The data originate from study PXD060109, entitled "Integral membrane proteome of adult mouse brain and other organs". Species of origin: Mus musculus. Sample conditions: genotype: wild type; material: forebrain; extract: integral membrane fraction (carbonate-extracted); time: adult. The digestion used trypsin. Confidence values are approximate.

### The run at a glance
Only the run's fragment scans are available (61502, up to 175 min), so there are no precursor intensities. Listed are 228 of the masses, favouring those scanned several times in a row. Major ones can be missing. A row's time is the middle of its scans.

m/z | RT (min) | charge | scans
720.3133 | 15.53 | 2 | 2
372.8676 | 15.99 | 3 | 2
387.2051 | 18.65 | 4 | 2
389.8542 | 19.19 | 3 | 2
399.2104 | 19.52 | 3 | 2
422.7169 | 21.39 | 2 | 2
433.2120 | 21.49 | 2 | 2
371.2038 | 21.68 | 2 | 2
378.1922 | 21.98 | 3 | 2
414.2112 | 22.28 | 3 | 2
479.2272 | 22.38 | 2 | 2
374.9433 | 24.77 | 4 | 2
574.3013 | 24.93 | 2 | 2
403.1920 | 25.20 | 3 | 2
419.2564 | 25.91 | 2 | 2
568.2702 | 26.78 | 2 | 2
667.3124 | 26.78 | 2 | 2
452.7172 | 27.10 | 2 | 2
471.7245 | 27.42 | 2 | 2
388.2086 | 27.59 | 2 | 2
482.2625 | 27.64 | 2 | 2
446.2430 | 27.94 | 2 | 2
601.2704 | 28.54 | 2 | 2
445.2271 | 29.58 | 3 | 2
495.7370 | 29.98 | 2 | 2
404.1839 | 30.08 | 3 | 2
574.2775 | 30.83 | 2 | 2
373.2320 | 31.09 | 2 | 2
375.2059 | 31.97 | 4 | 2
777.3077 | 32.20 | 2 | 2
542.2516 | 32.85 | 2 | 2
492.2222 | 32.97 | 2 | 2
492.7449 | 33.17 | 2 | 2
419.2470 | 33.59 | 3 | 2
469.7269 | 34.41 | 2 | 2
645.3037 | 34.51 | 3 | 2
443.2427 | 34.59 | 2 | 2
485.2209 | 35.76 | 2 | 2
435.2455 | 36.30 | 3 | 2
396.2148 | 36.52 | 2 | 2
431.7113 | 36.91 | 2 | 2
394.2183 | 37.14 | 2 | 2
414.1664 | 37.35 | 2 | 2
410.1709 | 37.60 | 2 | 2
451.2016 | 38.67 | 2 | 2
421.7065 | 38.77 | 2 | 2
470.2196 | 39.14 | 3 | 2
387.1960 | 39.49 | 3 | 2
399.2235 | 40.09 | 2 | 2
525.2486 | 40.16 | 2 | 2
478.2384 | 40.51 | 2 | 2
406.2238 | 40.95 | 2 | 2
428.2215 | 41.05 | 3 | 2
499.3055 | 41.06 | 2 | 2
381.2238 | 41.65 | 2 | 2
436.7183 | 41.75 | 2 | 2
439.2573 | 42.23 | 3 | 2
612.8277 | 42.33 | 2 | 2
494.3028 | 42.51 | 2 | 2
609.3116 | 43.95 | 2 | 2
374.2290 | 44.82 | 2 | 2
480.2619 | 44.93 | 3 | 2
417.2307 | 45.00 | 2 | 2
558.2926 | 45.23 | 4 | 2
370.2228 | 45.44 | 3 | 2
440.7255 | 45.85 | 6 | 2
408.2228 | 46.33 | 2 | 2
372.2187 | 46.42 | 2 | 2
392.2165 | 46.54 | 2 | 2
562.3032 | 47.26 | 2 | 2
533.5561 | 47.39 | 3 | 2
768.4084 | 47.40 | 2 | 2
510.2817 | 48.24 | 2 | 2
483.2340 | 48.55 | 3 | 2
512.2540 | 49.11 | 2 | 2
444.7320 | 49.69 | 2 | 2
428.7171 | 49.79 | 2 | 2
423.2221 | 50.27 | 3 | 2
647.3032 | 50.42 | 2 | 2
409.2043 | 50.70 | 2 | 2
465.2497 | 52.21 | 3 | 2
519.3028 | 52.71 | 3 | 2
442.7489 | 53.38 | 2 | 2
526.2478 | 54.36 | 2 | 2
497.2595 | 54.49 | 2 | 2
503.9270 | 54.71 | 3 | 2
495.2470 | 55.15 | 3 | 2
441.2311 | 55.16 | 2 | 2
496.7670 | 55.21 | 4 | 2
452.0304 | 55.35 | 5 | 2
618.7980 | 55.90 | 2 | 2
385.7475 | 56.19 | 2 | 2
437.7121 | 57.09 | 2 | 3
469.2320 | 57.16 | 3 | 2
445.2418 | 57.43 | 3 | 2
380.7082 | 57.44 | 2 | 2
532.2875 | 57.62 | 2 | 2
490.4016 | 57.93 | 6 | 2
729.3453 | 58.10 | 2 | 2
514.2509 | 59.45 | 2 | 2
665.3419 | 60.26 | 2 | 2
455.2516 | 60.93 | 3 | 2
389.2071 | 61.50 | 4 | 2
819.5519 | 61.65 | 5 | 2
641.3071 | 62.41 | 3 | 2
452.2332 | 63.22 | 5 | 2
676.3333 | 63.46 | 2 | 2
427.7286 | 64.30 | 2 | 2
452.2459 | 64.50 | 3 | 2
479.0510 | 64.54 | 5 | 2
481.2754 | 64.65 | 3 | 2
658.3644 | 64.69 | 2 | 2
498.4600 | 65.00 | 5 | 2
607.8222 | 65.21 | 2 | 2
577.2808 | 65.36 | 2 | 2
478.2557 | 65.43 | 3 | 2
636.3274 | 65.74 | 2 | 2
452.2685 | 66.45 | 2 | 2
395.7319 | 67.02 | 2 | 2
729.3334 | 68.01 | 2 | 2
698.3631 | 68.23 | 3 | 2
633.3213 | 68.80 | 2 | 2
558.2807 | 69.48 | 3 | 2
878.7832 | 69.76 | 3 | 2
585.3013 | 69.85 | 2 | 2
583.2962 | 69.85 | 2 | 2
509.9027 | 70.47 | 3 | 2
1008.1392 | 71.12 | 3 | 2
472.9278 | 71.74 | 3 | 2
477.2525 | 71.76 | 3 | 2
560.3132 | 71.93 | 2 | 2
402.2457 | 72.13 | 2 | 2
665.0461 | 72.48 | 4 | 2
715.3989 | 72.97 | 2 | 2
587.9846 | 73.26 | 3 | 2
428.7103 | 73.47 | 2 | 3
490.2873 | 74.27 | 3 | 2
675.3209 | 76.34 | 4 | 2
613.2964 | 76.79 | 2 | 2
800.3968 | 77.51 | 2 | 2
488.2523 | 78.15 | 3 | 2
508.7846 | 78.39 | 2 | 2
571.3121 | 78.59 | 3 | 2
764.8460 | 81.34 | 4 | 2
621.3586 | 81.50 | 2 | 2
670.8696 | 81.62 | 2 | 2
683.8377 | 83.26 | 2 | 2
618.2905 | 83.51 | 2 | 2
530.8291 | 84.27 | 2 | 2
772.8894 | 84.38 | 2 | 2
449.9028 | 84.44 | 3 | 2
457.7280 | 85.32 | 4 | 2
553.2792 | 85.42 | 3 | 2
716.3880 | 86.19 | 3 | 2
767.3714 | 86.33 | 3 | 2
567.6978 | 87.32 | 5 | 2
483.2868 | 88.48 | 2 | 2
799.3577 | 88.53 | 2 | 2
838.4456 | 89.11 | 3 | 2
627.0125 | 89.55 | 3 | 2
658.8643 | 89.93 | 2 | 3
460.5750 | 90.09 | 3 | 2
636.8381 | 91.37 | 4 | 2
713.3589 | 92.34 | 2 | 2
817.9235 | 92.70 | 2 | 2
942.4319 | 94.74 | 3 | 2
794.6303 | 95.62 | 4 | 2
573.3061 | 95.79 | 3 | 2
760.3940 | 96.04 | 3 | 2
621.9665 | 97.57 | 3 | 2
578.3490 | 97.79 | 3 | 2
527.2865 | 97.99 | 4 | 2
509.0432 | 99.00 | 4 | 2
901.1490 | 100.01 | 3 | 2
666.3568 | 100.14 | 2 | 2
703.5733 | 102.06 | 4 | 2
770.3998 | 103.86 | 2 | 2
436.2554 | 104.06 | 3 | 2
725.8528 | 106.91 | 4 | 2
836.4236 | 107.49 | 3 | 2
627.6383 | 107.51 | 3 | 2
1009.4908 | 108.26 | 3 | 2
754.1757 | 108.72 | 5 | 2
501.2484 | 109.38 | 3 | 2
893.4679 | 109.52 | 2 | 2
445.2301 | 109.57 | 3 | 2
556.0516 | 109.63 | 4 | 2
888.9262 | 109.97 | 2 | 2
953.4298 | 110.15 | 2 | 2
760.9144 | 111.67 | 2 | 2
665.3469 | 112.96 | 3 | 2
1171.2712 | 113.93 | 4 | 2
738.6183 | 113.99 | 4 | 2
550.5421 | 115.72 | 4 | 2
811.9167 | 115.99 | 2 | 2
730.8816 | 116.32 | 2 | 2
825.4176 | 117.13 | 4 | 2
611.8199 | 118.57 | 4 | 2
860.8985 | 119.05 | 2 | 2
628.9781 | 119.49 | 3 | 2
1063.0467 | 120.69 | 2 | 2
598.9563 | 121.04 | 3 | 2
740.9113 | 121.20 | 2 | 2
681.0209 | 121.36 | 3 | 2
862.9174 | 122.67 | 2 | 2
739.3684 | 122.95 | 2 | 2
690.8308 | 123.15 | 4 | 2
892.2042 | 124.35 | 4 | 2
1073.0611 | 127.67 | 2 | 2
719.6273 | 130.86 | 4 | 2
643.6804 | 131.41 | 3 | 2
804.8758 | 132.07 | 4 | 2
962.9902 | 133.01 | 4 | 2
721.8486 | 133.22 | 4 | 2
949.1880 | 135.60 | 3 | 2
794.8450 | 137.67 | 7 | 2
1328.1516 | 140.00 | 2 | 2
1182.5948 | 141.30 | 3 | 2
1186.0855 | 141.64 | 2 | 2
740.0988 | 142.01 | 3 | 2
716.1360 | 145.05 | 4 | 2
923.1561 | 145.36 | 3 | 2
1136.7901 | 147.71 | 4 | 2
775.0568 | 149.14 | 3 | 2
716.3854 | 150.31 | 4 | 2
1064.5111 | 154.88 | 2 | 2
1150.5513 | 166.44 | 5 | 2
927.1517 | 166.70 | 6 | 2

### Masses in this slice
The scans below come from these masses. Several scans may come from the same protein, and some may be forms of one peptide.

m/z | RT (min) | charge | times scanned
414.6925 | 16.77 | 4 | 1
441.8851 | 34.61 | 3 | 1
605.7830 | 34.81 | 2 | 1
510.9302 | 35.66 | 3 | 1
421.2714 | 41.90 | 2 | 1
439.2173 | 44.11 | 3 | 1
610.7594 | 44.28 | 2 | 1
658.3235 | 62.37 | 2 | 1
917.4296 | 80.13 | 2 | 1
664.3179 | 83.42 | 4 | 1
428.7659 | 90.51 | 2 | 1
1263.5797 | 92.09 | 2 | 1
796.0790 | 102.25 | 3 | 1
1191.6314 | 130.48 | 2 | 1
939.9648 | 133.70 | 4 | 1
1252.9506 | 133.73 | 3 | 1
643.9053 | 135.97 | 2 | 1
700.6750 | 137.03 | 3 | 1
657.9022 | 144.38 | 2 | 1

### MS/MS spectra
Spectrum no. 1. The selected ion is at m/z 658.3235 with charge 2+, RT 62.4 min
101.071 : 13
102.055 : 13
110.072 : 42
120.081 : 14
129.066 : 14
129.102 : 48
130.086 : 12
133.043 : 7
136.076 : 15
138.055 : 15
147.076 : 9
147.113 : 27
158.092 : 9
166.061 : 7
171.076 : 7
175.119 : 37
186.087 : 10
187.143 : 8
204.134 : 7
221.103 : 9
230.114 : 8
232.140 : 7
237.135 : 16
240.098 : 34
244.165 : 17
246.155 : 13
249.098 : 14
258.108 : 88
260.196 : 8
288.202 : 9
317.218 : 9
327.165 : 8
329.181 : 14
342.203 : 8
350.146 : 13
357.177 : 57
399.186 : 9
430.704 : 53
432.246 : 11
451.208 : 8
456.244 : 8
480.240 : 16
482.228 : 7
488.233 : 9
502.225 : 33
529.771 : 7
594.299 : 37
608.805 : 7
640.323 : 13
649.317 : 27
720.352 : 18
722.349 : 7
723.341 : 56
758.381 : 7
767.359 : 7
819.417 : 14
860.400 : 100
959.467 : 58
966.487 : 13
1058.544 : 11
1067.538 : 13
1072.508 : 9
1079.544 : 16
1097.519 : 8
Possible peptides:
* [Formyl]-TQVVHESFQGR, probability 0.85
* another sequence or form, probability 0.15
From: Myelin-associated glycoprotein (Mag, P20917)
Matched peaks:
immonium Q 101.071
a1 102.055
immonium H 110.072
immonium F 120.081
y1-NH3 158.092
y1 175.119
int(QG) 186.087
a2 230.114
y2 232.140
int(VH) 237.135
b2-H2O 240.098
b2 258.108
a3 329.181
b3 357.177
y7++ 430.704
b4 456.244
y8++ 480.240
y9++ 529.771
y5 594.299
p-H2O++ 649.317
b6 722.349
y6 723.341
y7 860.400
y8 959.467
y9 1058.544

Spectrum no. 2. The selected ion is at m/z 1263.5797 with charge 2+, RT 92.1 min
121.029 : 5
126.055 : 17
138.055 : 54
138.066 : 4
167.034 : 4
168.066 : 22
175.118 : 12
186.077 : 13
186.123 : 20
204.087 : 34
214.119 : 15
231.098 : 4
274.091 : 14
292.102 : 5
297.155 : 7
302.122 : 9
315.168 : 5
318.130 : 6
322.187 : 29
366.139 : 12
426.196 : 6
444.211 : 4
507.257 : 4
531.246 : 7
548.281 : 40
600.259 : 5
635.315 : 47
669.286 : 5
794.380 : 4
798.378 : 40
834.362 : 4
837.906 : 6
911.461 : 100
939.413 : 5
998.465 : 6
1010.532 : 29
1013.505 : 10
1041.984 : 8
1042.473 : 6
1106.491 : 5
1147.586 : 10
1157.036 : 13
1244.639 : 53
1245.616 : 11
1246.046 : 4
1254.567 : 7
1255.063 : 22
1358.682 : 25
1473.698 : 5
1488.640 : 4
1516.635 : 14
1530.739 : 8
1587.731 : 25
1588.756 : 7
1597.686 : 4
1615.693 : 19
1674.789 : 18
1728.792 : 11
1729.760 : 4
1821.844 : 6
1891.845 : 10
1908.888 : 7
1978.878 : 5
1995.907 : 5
Possible peptides:
* NVTESSSFSGGDNPHVLYSPEFR, probability 0.99
From: Myelin-associated glycoprotein (Mag, P20917)
Matched peaks:
y1 175.118
a2 186.123
b2 214.119
int(TE) 231.098
b3-H2O 297.155
b3 315.168
int(TES) 318.130
y2 322.187
b4-H2O 426.196
b4 444.211
b5 531.246
y4 548.281
b6-H2O 600.259
y5 635.315
y14++ 794.380
y6 798.378
b8-H2O 834.362
y15++ 837.906
y7 911.461
b9 939.413
y18++ 998.465
y8 1010.532
y19++ 1041.984
y20++ 1106.491
y9 1147.586
y21++ 1157.036
y10 1244.639
p-H2O++ 1254.567
p-NH3++ 1255.063
y11 1358.682
y12 1473.698
a15 1488.640
b15 1516.635
y13 1530.739
y14 1587.731
b16-H2O 1597.686
b16 1615.693
y15 1674.789
b17 1728.792
y16 1821.844
b18 1891.845
y17 1908.888
b19 1978.878
y18 1995.907

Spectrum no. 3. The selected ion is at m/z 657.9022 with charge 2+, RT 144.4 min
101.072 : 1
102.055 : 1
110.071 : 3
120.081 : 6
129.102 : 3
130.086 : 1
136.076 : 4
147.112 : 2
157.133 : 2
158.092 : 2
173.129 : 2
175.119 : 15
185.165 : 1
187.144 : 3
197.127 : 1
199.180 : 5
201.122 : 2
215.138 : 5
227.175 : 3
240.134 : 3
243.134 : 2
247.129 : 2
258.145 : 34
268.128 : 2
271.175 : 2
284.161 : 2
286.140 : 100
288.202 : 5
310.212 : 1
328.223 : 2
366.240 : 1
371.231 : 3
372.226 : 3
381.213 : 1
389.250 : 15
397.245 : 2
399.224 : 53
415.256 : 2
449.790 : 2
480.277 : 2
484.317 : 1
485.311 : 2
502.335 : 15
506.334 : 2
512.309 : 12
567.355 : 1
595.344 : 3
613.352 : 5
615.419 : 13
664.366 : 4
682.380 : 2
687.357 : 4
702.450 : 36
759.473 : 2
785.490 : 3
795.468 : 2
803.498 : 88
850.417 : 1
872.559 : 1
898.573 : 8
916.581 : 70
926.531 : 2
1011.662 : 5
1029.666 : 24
Possible peptides:
* [Formyl]-SGLLLTSILTIR, probability 0.75
* S[Formyl]GLLLTSILTIR, probability 0.05
* another sequence or form, probability 0.20
Too few site-determining ions to place the modification firmly.
From: Myelin-associated glycoprotein (Mag, P20917)
Matched peaks, taking the likeliest candidate:
y1-NH3 158.092
int(SI-CO) 173.129
y1 175.119
int(LT-CO) 187.144
int(LT-H2O) 197.127
int(LL-CO) 199.180
int(SI) 201.122
int(LT) 215.138
int(LL) 227.175
a3 258.145
b3-H2O 268.128
y2-NH3 271.175
b3 286.140
y2 288.202
int(LLT-H2O) 310.212
int(LLT) 328.223
a4 371.231
y3-NH3 372.226
b4-H2O 381.213
y3 389.250
b4 399.224
int(LLTS) 415.256
y8-H2O++ 449.790
y4-NH3 485.311
y4 502.335
y9-H2O++ 506.334
b5 512.309
b6-H2O 595.344
b6 613.352
y5 615.419
b7-H2O 682.380
y6 702.450
y7-H2O 785.490
b8-H2O 795.468
y7 803.498
y8-H2O 898.573
y8 916.581
y9-H2O 1011.662
y9 1029.666

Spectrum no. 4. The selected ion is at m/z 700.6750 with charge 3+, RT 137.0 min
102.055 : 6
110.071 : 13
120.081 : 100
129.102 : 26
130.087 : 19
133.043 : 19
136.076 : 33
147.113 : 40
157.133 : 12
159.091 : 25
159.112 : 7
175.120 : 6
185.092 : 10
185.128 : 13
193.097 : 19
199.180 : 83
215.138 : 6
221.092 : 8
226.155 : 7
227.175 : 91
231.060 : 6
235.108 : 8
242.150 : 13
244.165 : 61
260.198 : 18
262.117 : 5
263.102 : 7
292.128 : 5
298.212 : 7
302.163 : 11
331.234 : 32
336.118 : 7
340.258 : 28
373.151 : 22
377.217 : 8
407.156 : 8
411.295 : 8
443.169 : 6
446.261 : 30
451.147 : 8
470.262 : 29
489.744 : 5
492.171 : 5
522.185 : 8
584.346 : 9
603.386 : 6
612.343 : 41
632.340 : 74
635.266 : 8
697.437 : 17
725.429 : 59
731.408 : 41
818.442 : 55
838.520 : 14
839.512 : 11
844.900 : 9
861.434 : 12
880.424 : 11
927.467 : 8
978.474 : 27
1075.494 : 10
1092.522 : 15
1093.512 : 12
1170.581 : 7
Possible peptides:
* LLLAGYDDFNC[Carbamidomethyl]SVWDALK, probability 0.99
From: Guanine nucleotide-binding protein subunit beta-4 (Gnb4, P29387)
Matched peaks:
immonium F 120.081
y1-H2O 129.102
y1-NH3 130.087
immonium C(cam) 133.043
immonium Y 136.076
y1 147.113
int(LA-CO) 157.133
immonium W 159.091
int(LA) 185.128
int(GY-CO) 193.097
a2 199.180
int(GY) 221.092
b2 227.175
int(DD) 231.060
int(DF-CO) 235.108
int(LAG) 242.150
y2 260.198
int(FN) 262.117
int(DF) 263.102
int(AGY) 292.128
int(LLA) 298.212
y3 331.234
int(GYD) 336.118
b3 340.258
int(WDA) 373.151
int(AGYD) 407.156
b4 411.295
y4 446.261
int(GYDD) 451.147
y8++ 489.744
int(DDFN) 492.171
y5 632.340
y6 731.408
y7 818.442
b8 861.434
y8 978.474
y9-NH3 1075.494
y9 1092.522

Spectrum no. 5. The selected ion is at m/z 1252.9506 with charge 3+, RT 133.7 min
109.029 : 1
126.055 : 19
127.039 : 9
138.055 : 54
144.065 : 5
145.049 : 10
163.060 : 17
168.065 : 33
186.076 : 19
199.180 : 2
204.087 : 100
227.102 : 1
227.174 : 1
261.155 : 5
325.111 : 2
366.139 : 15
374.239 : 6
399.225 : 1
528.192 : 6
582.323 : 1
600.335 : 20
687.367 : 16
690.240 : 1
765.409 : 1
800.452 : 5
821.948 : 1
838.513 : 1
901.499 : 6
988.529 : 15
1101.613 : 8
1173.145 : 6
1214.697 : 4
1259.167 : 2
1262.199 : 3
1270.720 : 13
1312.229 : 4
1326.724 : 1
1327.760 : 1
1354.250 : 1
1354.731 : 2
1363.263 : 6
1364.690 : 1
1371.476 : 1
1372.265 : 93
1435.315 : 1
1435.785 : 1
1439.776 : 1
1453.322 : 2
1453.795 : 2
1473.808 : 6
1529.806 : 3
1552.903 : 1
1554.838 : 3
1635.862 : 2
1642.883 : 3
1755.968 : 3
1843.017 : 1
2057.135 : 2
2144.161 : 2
Possible peptides: no reliable match

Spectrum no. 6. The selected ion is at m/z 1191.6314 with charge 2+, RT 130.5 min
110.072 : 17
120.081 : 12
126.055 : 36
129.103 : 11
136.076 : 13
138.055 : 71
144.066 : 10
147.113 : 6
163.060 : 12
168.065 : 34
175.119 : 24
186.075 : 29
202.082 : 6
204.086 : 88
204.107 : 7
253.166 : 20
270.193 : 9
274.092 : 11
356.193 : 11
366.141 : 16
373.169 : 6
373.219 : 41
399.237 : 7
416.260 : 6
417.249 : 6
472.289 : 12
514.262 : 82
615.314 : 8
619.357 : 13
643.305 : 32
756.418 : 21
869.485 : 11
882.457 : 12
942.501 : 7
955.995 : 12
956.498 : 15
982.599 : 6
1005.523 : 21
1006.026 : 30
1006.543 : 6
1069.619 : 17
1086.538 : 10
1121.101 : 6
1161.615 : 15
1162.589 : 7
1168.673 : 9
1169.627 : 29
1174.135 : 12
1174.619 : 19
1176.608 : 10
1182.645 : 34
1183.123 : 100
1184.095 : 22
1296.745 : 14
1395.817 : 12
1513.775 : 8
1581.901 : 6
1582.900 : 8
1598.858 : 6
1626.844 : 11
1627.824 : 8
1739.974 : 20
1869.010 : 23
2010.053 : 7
Possible peptides:
* LREDEGTWVQVSLLHFVPTR, probability 0.99
From: Myelin-associated glycoprotein (Mag, P20917)
Matched peaks:
immonium H 110.072
immonium F 120.081
y1 175.119
b2-NH3 253.166
b2 270.193
y3-NH3 356.193
y3 373.219
b3 399.237
y4 472.289
b4 514.262
a5 615.314
y5 619.357
b5 643.305
y6 756.418
y7 869.485
b15++ 882.457
b16++ 955.995
b16++ isotope 956.498
y8 982.599
b17++ 1005.523
b17++ isotope 1006.026
y9 1069.619
b9 1086.538
y10 1168.673
p-H2O++ 1182.645
p-NH3++ 1183.123
y11 1296.745
y12 1395.817
b13 1513.775
y13 1581.901
y13 isotope 1582.900
a14 1598.858
b14 1626.844
y15 1739.974
y16 1869.010
b17 2010.053

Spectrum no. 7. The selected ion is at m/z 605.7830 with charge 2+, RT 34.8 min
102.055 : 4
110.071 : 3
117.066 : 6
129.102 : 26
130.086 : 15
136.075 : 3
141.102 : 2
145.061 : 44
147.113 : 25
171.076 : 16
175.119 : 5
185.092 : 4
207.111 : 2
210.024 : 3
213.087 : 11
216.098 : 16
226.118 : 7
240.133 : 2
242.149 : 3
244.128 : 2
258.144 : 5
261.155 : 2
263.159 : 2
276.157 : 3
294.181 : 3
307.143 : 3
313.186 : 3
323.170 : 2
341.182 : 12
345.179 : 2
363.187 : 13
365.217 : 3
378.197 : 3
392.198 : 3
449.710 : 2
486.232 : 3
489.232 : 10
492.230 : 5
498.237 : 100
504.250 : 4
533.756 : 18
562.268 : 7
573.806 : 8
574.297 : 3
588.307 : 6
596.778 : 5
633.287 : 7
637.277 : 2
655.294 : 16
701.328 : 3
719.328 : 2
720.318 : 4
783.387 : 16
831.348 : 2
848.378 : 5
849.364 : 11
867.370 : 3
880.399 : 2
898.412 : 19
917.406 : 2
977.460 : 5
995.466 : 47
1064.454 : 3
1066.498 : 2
Possible peptides:
* SGAPDKYESEK, probability 0.99
From: Myelin-associated glycoprotein (Mag, P20917)
Matched peaks:
immonium E 102.055
a2 117.066
y1-H2O 129.102
y1-NH3 130.086
immonium Y 136.075
b2 145.061
y1 147.113
int(PD-CO) 185.092
int(PD) 213.087
b3 216.098
int(GAP) 226.118
int(DK) 244.128
y2-H2O 258.144
y2 276.157
int(PDK) 341.182
y3-H2O 345.179
y3 363.187
y6++ 392.198
y7++ 449.710
y8-H2O++ 489.232
y4 492.230
y8++ 498.237
y9++ 533.756
y10++ 562.268
p-H2O++ 596.778
int(PDKYE) 633.287
y5-H2O 637.277
y5 655.294
b7-H2O 701.328
int(PDKYES) 720.318
y6 783.387
b8-NH3 831.348
b8 848.378
y7-H2O 880.399
y7 898.412
b9-H2O 917.406
y8-H2O 977.460
y8 995.466
b10 1064.454
y9 1066.498

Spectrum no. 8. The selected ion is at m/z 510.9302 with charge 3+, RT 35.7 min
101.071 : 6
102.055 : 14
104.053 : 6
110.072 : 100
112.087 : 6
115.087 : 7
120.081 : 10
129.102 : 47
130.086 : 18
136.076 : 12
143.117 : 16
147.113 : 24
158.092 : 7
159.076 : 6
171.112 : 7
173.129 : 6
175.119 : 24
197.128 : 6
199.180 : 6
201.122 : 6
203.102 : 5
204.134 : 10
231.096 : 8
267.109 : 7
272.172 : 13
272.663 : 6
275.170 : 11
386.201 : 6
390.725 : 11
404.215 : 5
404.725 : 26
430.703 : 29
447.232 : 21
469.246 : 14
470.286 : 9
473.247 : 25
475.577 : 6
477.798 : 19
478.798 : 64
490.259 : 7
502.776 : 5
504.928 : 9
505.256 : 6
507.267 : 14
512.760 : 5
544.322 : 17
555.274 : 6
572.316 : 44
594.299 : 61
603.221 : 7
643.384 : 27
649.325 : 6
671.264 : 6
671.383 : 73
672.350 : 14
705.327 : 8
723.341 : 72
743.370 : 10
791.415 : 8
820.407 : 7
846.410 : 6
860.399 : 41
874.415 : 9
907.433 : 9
Relative to scan 1, the neutral mass is about 215.14 Da heavier. Recurring here: scan 1's y1, y5, y6, y7 and y7++. Moved by the same mass: that scan's b2 to 473.247 (b4 here), b3 to 572.316 (b5 here), b4 to 671.383 (b6 here).
Possible peptides:
* SRTQVVHESFQGR, probability 0.99
From: Myelin-associated glycoprotein (Mag, P20917)
Matched peaks:
immonium Q 101.071
immonium E 102.055
immonium H 110.072
immonium R-NH3 112.087
immonium F 120.081
y1-NH3 158.092
y1 175.119
int(HE) 267.109
b7++ 404.725
y7++ 430.703
b8++ 469.246
b4 473.247
p-H2O+++ 504.928
p-NH3+++ 505.256
y4 507.267
b9++ 512.760
a5 544.322
b5 572.316
y5 594.299
a6 643.384
b6 671.383
y6-H2O 705.327
y6 723.341
b7-NH3 791.415
y7 860.399

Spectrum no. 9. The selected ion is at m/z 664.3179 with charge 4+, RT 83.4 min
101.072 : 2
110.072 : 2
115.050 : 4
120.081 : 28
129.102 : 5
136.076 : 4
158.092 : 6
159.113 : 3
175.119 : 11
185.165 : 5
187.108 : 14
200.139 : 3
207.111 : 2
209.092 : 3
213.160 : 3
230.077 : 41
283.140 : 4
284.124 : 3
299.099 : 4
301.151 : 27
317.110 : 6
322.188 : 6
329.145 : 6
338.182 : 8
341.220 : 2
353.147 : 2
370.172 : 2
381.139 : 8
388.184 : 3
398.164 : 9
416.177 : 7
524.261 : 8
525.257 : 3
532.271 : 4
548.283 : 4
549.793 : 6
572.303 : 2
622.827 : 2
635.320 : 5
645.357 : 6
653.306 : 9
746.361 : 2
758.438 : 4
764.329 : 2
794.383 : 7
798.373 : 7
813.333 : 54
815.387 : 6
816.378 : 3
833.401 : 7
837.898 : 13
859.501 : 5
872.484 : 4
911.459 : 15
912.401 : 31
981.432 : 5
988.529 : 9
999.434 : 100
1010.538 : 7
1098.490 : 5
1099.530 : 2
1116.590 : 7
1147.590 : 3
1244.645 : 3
Against scan 2, the neutral mass is about 128.10 Da heavier. Shared peaks include scan 2's y5, y6, y7, y8, y9, y10, y14++ and y15++. Moved by the same mass: that scan's b4 to 572.303 (b5 here).
Possible peptides:
* KNVTESSSFSGGDNPHVLYSPEFR, probability 0.99
From: Myelin-associated glycoprotein (Mag, P20917)
Matched peaks:
immonium H 110.072
immonium F 120.081
immonium Y 136.076
y1-NH3 158.092
y1 175.119
int(SGGD) 317.110
y2 322.188
y4 548.283
b5 572.303
y10++ 622.827
y5 635.320
b7 746.361
y14++ 794.383
y6 798.373
b8-H2O 815.387
b8-NH3 816.378
b8 833.401
y15++ 837.898
y7 911.459
y8 1010.538
y9 1147.590
y10 1244.645
Looks chimeric with: GGDVSVC[Carbamidomethyl]EWYR, charge 2, m/z 664.29; its peaks: b2 115.050, b3 230.077, b4 329.145, y2 338.182, b5 416.177, y3 524.261, y4 653.306, y5 813.333, y6 912.401, y7 999.434

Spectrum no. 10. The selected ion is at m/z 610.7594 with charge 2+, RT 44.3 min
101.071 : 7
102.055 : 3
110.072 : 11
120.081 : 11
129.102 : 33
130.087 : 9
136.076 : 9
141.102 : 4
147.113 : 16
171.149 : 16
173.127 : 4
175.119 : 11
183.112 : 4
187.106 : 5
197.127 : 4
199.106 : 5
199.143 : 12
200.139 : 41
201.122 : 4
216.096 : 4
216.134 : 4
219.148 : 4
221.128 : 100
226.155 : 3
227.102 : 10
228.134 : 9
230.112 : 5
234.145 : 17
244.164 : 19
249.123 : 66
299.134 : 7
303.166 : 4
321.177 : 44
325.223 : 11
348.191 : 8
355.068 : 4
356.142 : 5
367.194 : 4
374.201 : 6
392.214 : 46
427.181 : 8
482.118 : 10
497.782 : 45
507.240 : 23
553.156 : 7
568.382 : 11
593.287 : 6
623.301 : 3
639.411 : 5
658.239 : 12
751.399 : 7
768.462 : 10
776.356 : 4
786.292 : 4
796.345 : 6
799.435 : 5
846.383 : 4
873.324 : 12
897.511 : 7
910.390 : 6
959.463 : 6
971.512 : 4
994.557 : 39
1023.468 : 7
Possible peptides:
* TFVSGAC[Trioxidation]DASSK, probability 0.90
From: Guanine nucleotide-binding protein subunit beta-4 (Gnb4, P29387)
Matched peaks:
immonium F 120.081
y1-H2O 129.102
y1-NH3 130.087
y1 147.113
int(VS) 187.106
int(SGA) 216.096
y2-H2O 216.134
a2 221.128
y2 234.145
b2 249.123
y3-H2O 303.166
y3 321.177
b3 348.191
y4-H2O 374.201
y4 392.214
y5 507.240
y6 658.239
y8 786.292
y9 873.324

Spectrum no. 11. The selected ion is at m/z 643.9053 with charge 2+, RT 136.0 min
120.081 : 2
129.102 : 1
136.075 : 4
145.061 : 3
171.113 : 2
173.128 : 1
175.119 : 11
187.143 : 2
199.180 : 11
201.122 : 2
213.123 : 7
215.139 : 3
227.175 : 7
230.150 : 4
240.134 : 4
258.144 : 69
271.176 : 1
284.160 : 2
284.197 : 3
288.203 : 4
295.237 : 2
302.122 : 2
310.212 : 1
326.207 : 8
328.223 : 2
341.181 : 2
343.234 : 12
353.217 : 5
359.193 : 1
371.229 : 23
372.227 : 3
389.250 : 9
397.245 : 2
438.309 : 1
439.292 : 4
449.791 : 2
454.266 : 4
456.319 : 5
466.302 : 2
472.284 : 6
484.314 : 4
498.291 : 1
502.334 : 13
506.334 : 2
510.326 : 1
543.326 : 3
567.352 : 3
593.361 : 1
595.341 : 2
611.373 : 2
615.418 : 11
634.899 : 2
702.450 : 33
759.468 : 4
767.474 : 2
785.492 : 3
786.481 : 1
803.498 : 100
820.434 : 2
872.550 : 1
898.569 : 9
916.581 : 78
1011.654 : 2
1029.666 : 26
Possible peptides:
* SGLLLTSILTIR, probability 0.99
From: Myelin-associated glycoprotein (Mag, P20917)
Matched peaks:
b2 145.061
int(GL) 171.113
int(SI-CO) 173.128
y1 175.119
int(LT-CO) 187.143
int(LL-CO) 199.180
int(SI) 201.122
int(LT) 215.139
int(LL) 227.175
a3 230.150
b3-H2O 240.134
b3 258.144
y2-NH3 271.176
int(GLL) 284.197
y2 288.203
int(LLT-H2O) 310.212
int(LLT) 328.223
a4 343.234
b4-H2O 353.217
b4 371.229
y3-NH3 372.227
y3 389.250
y8-H2O++ 449.791
a5 456.319
b5-H2O 466.302
b5 484.314
y4 502.334
y9-H2O++ 506.334
b6-H2O 567.352
y5 615.418
p-H2O++ 634.899
y6 702.450
y7 803.498
y8 916.581
y9-H2O 1011.654
y9 1029.666

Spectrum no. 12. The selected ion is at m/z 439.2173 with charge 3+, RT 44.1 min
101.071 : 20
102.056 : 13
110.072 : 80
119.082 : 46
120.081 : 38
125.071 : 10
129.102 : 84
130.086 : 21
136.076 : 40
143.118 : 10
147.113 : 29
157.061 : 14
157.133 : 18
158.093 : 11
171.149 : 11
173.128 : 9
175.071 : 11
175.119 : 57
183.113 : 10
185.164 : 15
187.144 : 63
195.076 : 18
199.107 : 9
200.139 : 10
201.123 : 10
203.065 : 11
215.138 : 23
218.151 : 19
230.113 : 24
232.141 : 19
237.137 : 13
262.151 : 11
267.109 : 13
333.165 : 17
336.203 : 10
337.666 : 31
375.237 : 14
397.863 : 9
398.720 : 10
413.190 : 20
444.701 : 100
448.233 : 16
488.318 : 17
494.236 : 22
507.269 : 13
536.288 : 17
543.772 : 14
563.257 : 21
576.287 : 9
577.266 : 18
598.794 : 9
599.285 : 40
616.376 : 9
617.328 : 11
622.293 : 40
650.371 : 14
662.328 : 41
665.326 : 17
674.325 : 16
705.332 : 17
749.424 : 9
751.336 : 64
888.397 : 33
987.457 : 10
Possible peptides:
* TQVVHES[Formyl]FQGR, probability 0.90
From: Myelin-associated glycoprotein (Mag, P20917)
Matched peaks:
immonium Q 101.071
immonium E 102.056
immonium H 110.072
immonium F 120.081
y1-NH3 158.093
y1 175.119
b2 230.113
y2 232.141
int(VVH) 336.203
y7++ 444.701
y8++ 494.236
y4 507.269
y9++ 543.772
y10-H2O++ 598.794
y10-NH3++ 599.285
y5 622.293
y6 751.336
y7 888.397
y8 987.457

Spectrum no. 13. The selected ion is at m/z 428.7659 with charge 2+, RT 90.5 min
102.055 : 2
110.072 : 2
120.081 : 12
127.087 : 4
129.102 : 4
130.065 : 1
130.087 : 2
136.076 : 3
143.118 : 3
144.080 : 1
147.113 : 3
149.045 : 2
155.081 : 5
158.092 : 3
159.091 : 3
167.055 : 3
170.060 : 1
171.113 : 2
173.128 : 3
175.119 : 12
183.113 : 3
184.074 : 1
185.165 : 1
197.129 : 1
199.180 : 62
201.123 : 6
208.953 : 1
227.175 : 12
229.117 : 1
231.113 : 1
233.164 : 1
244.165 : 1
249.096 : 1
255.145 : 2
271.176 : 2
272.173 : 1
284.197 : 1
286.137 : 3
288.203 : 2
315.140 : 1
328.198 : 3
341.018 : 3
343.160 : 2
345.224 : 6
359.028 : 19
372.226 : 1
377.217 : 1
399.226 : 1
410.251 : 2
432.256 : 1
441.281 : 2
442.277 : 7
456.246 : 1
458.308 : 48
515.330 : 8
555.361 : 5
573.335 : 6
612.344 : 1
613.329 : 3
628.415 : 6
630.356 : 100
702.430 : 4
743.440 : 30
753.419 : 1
Possible peptides:
* LLGDLGLR, probability 0.98
From: Myelin-associated glycoprotein (Mag, P20917) (or a close relative)
Matched peaks:
int(LG-CO) 143.118
y1-NH3 158.092
int(LG) 171.113
y1 175.119
a2 199.180
int(DL-CO) 201.123
b2 227.175
int(DL) 229.117
y2-NH3 271.176
b3 284.197
int(LGD) 286.137
y2 288.203
y3-NH3 328.198
int(GDLG) 343.160
y3 345.224
y7++ 372.226
b4 399.226
y4-NH3 441.281
y4 458.308
y5 573.335
y6-H2O 612.344
y6-NH3 613.329
y6 630.356
y7 743.440

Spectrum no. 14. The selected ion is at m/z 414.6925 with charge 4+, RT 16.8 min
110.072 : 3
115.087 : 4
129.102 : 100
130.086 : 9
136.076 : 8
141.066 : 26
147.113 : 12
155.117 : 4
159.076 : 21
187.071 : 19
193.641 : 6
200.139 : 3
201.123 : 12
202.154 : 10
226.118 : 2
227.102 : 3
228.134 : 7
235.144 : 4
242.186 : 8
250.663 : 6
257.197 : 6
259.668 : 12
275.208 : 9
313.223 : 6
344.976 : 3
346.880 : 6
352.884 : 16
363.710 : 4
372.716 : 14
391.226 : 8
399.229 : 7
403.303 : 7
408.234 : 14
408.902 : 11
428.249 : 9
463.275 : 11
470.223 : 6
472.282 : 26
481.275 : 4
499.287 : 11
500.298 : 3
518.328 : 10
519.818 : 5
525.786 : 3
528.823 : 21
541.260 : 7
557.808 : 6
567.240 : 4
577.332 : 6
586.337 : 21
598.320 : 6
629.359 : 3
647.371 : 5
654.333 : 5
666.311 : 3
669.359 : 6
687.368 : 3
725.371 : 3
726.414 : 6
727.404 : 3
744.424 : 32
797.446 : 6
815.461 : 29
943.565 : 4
Possible peptides: unidentified

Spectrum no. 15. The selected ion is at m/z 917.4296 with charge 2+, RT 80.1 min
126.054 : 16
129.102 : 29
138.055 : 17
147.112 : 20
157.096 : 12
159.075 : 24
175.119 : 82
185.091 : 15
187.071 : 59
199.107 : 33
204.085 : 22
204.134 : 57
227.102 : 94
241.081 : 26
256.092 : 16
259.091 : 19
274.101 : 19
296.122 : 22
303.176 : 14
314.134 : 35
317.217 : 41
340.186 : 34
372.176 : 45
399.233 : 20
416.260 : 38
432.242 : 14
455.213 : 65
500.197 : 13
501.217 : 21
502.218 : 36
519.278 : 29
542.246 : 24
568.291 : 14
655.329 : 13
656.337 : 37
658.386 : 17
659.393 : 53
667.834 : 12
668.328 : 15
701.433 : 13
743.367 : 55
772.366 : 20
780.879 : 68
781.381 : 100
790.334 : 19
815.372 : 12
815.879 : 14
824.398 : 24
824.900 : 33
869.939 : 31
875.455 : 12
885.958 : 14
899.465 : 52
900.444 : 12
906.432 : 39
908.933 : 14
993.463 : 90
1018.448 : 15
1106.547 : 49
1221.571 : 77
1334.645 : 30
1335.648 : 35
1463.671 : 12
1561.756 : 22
Possible peptides:
* GESPELDLSYSHSDLGK, probability 0.99
From: Myelin-associated glycoprotein (Mag, P20917)
Matched peaks:
y1-H2O 129.102
y1 147.112
int(SP-CO) 157.096
a2 159.075
int(SP) 185.091
b2 187.071
int(PE-CO) 199.107
y2 204.134
int(PE) 227.102
b3-H2O 256.092
b3 274.101
int(ESP-H2O) 296.122
int(ESP) 314.134
y3 317.217
int(PEL) 340.186
y4 432.242
int(PELD) 455.213
b5 500.197
y5 519.278
int(PELDLS) 655.329
y6 656.337
y12++ 667.834
y7 743.367
y14-NH3++ 772.366
y14++ 780.879
y14++ isotope 781.381
y15++ 824.398
y15++ isotope 824.900
y8 906.432
y9 993.463
y10 1106.547
y11 1221.571
y12 1334.645
y12 isotope 1335.648

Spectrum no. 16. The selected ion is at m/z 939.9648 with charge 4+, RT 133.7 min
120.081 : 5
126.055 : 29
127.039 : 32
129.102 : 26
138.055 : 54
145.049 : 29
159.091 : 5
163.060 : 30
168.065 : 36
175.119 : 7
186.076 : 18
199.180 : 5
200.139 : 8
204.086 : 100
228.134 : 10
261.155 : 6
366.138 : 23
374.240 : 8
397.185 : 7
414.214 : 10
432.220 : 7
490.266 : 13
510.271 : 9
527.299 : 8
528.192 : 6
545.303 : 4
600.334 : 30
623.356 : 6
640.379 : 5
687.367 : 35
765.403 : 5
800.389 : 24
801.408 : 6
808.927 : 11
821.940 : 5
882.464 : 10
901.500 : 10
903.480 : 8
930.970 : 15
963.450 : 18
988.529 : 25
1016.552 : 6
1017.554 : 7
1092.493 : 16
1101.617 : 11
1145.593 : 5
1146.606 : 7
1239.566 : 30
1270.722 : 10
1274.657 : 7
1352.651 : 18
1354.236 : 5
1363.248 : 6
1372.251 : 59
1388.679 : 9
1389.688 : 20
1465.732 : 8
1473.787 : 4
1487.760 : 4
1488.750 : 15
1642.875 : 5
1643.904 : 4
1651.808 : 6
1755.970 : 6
Possible peptides:
* LLGDLGLRN[Glycan:HexNAc2Hex5]C[Carbamidomethyl]TLLLSTLSPELGGK, probability 0.90
From: Myelin-associated glycoprotein (Mag, P20917)
Matched peaks:
y1-H2O 129.102
HexNAc fragment 138.055
HexNAc-2H2O 168.065
HexNAc-H2O 186.076
a2 199.180
HexNAc 204.086
int(LGG) 228.134
y3 261.155
HexHexNAc 366.138
y4 374.240
Hex2HexNAc 528.192
y6 600.334
y7 687.367
y9 901.500
y10 988.529
y11 1101.617
Y1++ 1372.251
Y2++ 1473.787

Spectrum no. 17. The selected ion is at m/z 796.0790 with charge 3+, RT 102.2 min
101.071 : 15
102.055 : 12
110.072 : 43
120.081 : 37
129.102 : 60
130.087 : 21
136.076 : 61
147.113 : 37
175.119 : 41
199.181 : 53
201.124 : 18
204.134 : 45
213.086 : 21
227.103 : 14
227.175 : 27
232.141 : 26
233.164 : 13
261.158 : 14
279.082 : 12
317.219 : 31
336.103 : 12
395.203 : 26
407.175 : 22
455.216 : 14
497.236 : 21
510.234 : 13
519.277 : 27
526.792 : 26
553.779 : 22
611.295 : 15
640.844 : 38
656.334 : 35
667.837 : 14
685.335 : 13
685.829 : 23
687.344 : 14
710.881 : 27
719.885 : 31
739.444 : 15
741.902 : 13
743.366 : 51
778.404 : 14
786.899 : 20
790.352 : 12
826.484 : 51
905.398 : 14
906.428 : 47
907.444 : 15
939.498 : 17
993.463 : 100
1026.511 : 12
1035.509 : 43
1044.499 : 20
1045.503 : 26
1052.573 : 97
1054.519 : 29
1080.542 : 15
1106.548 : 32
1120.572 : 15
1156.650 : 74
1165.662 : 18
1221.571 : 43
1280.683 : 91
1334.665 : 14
Compared with scan 15, this peptide measures about 552.37 Da heavier. Recurring here: that scan's y6, y7, y8, y9, y10, y11, y12 and y12++. Moved by the same mass: scan 15's b2 to 739.444 (b7 here), b3 to 826.484 (b8 here), b5 to 1052.573 (b10 here).
Possible peptides:
* LLGLRGESPELDLSYSHSDLGK, probability 0.99
From: Myelin-associated glycoprotein (Mag, P20917)
Matched peaks:
immonium E 102.055
immonium H 110.072
y1-H2O 129.102
y1-NH3 130.087
immonium Y 136.076
y1 147.113
a2 199.181
int(LS) 201.124
y2 204.134
int(PE) 227.103
b2 227.175
y3 317.219
int(PELD) 455.216
y9++ 497.236
y5 519.277
b10++ 526.792
y10++ 553.779
y11++ 611.295
b12++ 640.844
y6 656.334
y12++ 667.837
b7 739.444
y7 743.366
b8 826.484
y8 906.428
y9 993.463
b19-H2O++ 1026.511
b19++ 1035.509
b10 1052.573
y20++ 1080.542
y10 1106.548
b21++ 1120.572
b11 1165.662
y11 1221.571
b12 1280.683
y12 1334.665

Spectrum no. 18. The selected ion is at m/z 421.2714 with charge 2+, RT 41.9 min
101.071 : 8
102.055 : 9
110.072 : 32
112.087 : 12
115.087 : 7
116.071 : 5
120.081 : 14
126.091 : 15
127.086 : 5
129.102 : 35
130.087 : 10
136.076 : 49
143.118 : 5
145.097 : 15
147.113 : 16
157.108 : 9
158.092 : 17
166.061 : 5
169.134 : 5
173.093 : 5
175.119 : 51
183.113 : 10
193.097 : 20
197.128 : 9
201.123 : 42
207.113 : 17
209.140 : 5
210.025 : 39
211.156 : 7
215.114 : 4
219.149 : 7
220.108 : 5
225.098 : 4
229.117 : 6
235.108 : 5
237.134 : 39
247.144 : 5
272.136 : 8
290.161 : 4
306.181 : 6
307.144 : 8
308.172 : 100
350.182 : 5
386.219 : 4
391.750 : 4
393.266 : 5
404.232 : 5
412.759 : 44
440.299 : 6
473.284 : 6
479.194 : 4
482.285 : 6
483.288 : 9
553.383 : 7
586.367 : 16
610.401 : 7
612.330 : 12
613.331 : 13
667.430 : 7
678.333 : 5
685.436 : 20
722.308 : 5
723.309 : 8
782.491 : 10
Possible peptides:
* RVLALGGR, probability 0.99
From: Protein kinase C gamma type (Prkcg, P63318)
Matched peaks:
immonium R-NH3 112.087
y1-H2O 157.108
y1-NH3 158.092
y1 175.119
y2-NH3 215.114
y3-NH3 272.136
p-NH3++ 412.759
b4 440.299
y5 473.284
b5 553.383
y6 586.367
b6 610.401
b7 667.430
y7 685.436

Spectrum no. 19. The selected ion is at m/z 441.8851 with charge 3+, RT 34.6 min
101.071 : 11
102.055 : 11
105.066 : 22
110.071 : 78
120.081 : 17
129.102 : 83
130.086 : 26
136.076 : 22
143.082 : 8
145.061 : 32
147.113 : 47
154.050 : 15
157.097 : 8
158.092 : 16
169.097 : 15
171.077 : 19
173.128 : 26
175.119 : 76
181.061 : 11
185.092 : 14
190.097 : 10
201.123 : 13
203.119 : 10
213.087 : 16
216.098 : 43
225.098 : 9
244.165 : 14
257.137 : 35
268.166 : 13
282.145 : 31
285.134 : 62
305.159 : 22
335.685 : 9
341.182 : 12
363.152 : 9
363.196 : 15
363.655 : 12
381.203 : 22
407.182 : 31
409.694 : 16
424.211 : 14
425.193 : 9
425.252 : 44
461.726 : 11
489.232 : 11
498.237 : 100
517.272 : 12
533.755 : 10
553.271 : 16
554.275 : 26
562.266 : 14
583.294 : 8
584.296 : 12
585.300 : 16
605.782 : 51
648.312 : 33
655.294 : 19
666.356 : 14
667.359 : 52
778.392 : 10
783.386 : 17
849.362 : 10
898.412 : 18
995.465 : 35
Compared with scan 7, the neutral mass is about 113.08 Da heavier. Shared peaks include that scan's y1, y5, y6, y7, y8, y8++, y9++ and y10++.
Possible peptides:
* ISGAPDKYESEK, probability 0.99
From: Myelin-associated glycoprotein (Mag, P20917)
Matched peaks:
immonium E 102.055
y1-H2O 129.102
y1-NH3 130.086
immonium Y 136.076
y1 147.113
a2 173.128
b2 201.123
int(SGA) 216.098
int(PDK) 341.182
y8-H2O++ 489.232
y8++ 498.237
y9++ 533.755
y10++ 562.266
y11++ 605.782
y5 655.294
y6 783.386
y7 898.412
y8 995.465

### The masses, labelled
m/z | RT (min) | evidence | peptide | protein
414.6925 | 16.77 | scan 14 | unknown | -
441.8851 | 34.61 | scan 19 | ISGAPDKYESEK | Mag
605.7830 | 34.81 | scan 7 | SGAPDKYESEK | Mag
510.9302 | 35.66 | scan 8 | SRTQVVHESFQGR | Mag
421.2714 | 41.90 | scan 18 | RVLALGGR | Prkcg
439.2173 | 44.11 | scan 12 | TQVVHES[Formyl]FQGR | Mag
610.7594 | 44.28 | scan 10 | TFVSGAC[Trioxidation]DASSK | Gnb4
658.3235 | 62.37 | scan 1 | [Formyl]-TQVVHESFQGR | Mag
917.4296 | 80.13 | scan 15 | GESPELDLSYSHSDLGK | Mag
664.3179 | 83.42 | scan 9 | KNVTESSSFSGGDNPHVLYSPEFR | Mag
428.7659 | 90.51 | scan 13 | LLGDLGLR | Mag (or a close relative)
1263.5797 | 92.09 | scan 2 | NVTESSSFSGGDNPHVLYSPEFR | Mag
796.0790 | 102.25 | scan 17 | LLGLRGESPELDLSYSHSDLGK | Mag
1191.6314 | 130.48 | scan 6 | LREDEGTWVQVSLLHFVPTR | Mag
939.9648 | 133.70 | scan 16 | LLGDLGLRN[Glycan:HexNAc2Hex5]C[Carbamidomethyl]TLLLSTLSPELGGK | Mag
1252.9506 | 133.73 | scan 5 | unknown | -
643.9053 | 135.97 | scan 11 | SGLLLTSILTIR | Mag
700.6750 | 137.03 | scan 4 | LLLAGYDDFNC[Carbamidomethyl]SVWDALK | Gnb4
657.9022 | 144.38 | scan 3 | [Formyl]-SGLLLTSILTIR (site uncertain) | Mag

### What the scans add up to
- Scans 1, 2, 3, 6, 7, 8, 9, 11, 12, 13, 15, 16, 17 and 19: 12 peptides of Myelin-associated glycoprotein (Mag, P20917). These scans cover residues 76-88, 91-114, 189-208, 466-477, 540-575 and 584-605 of its 627 residues. 1 of the peptides could also come from a close relative.
- Scans 4 and 10: 2 peptides of Guanine nucleotide-binding protein subunit beta-4 (Gnb4, P29387). These scans cover residues 198-209 and 284-301 of its 340 residues.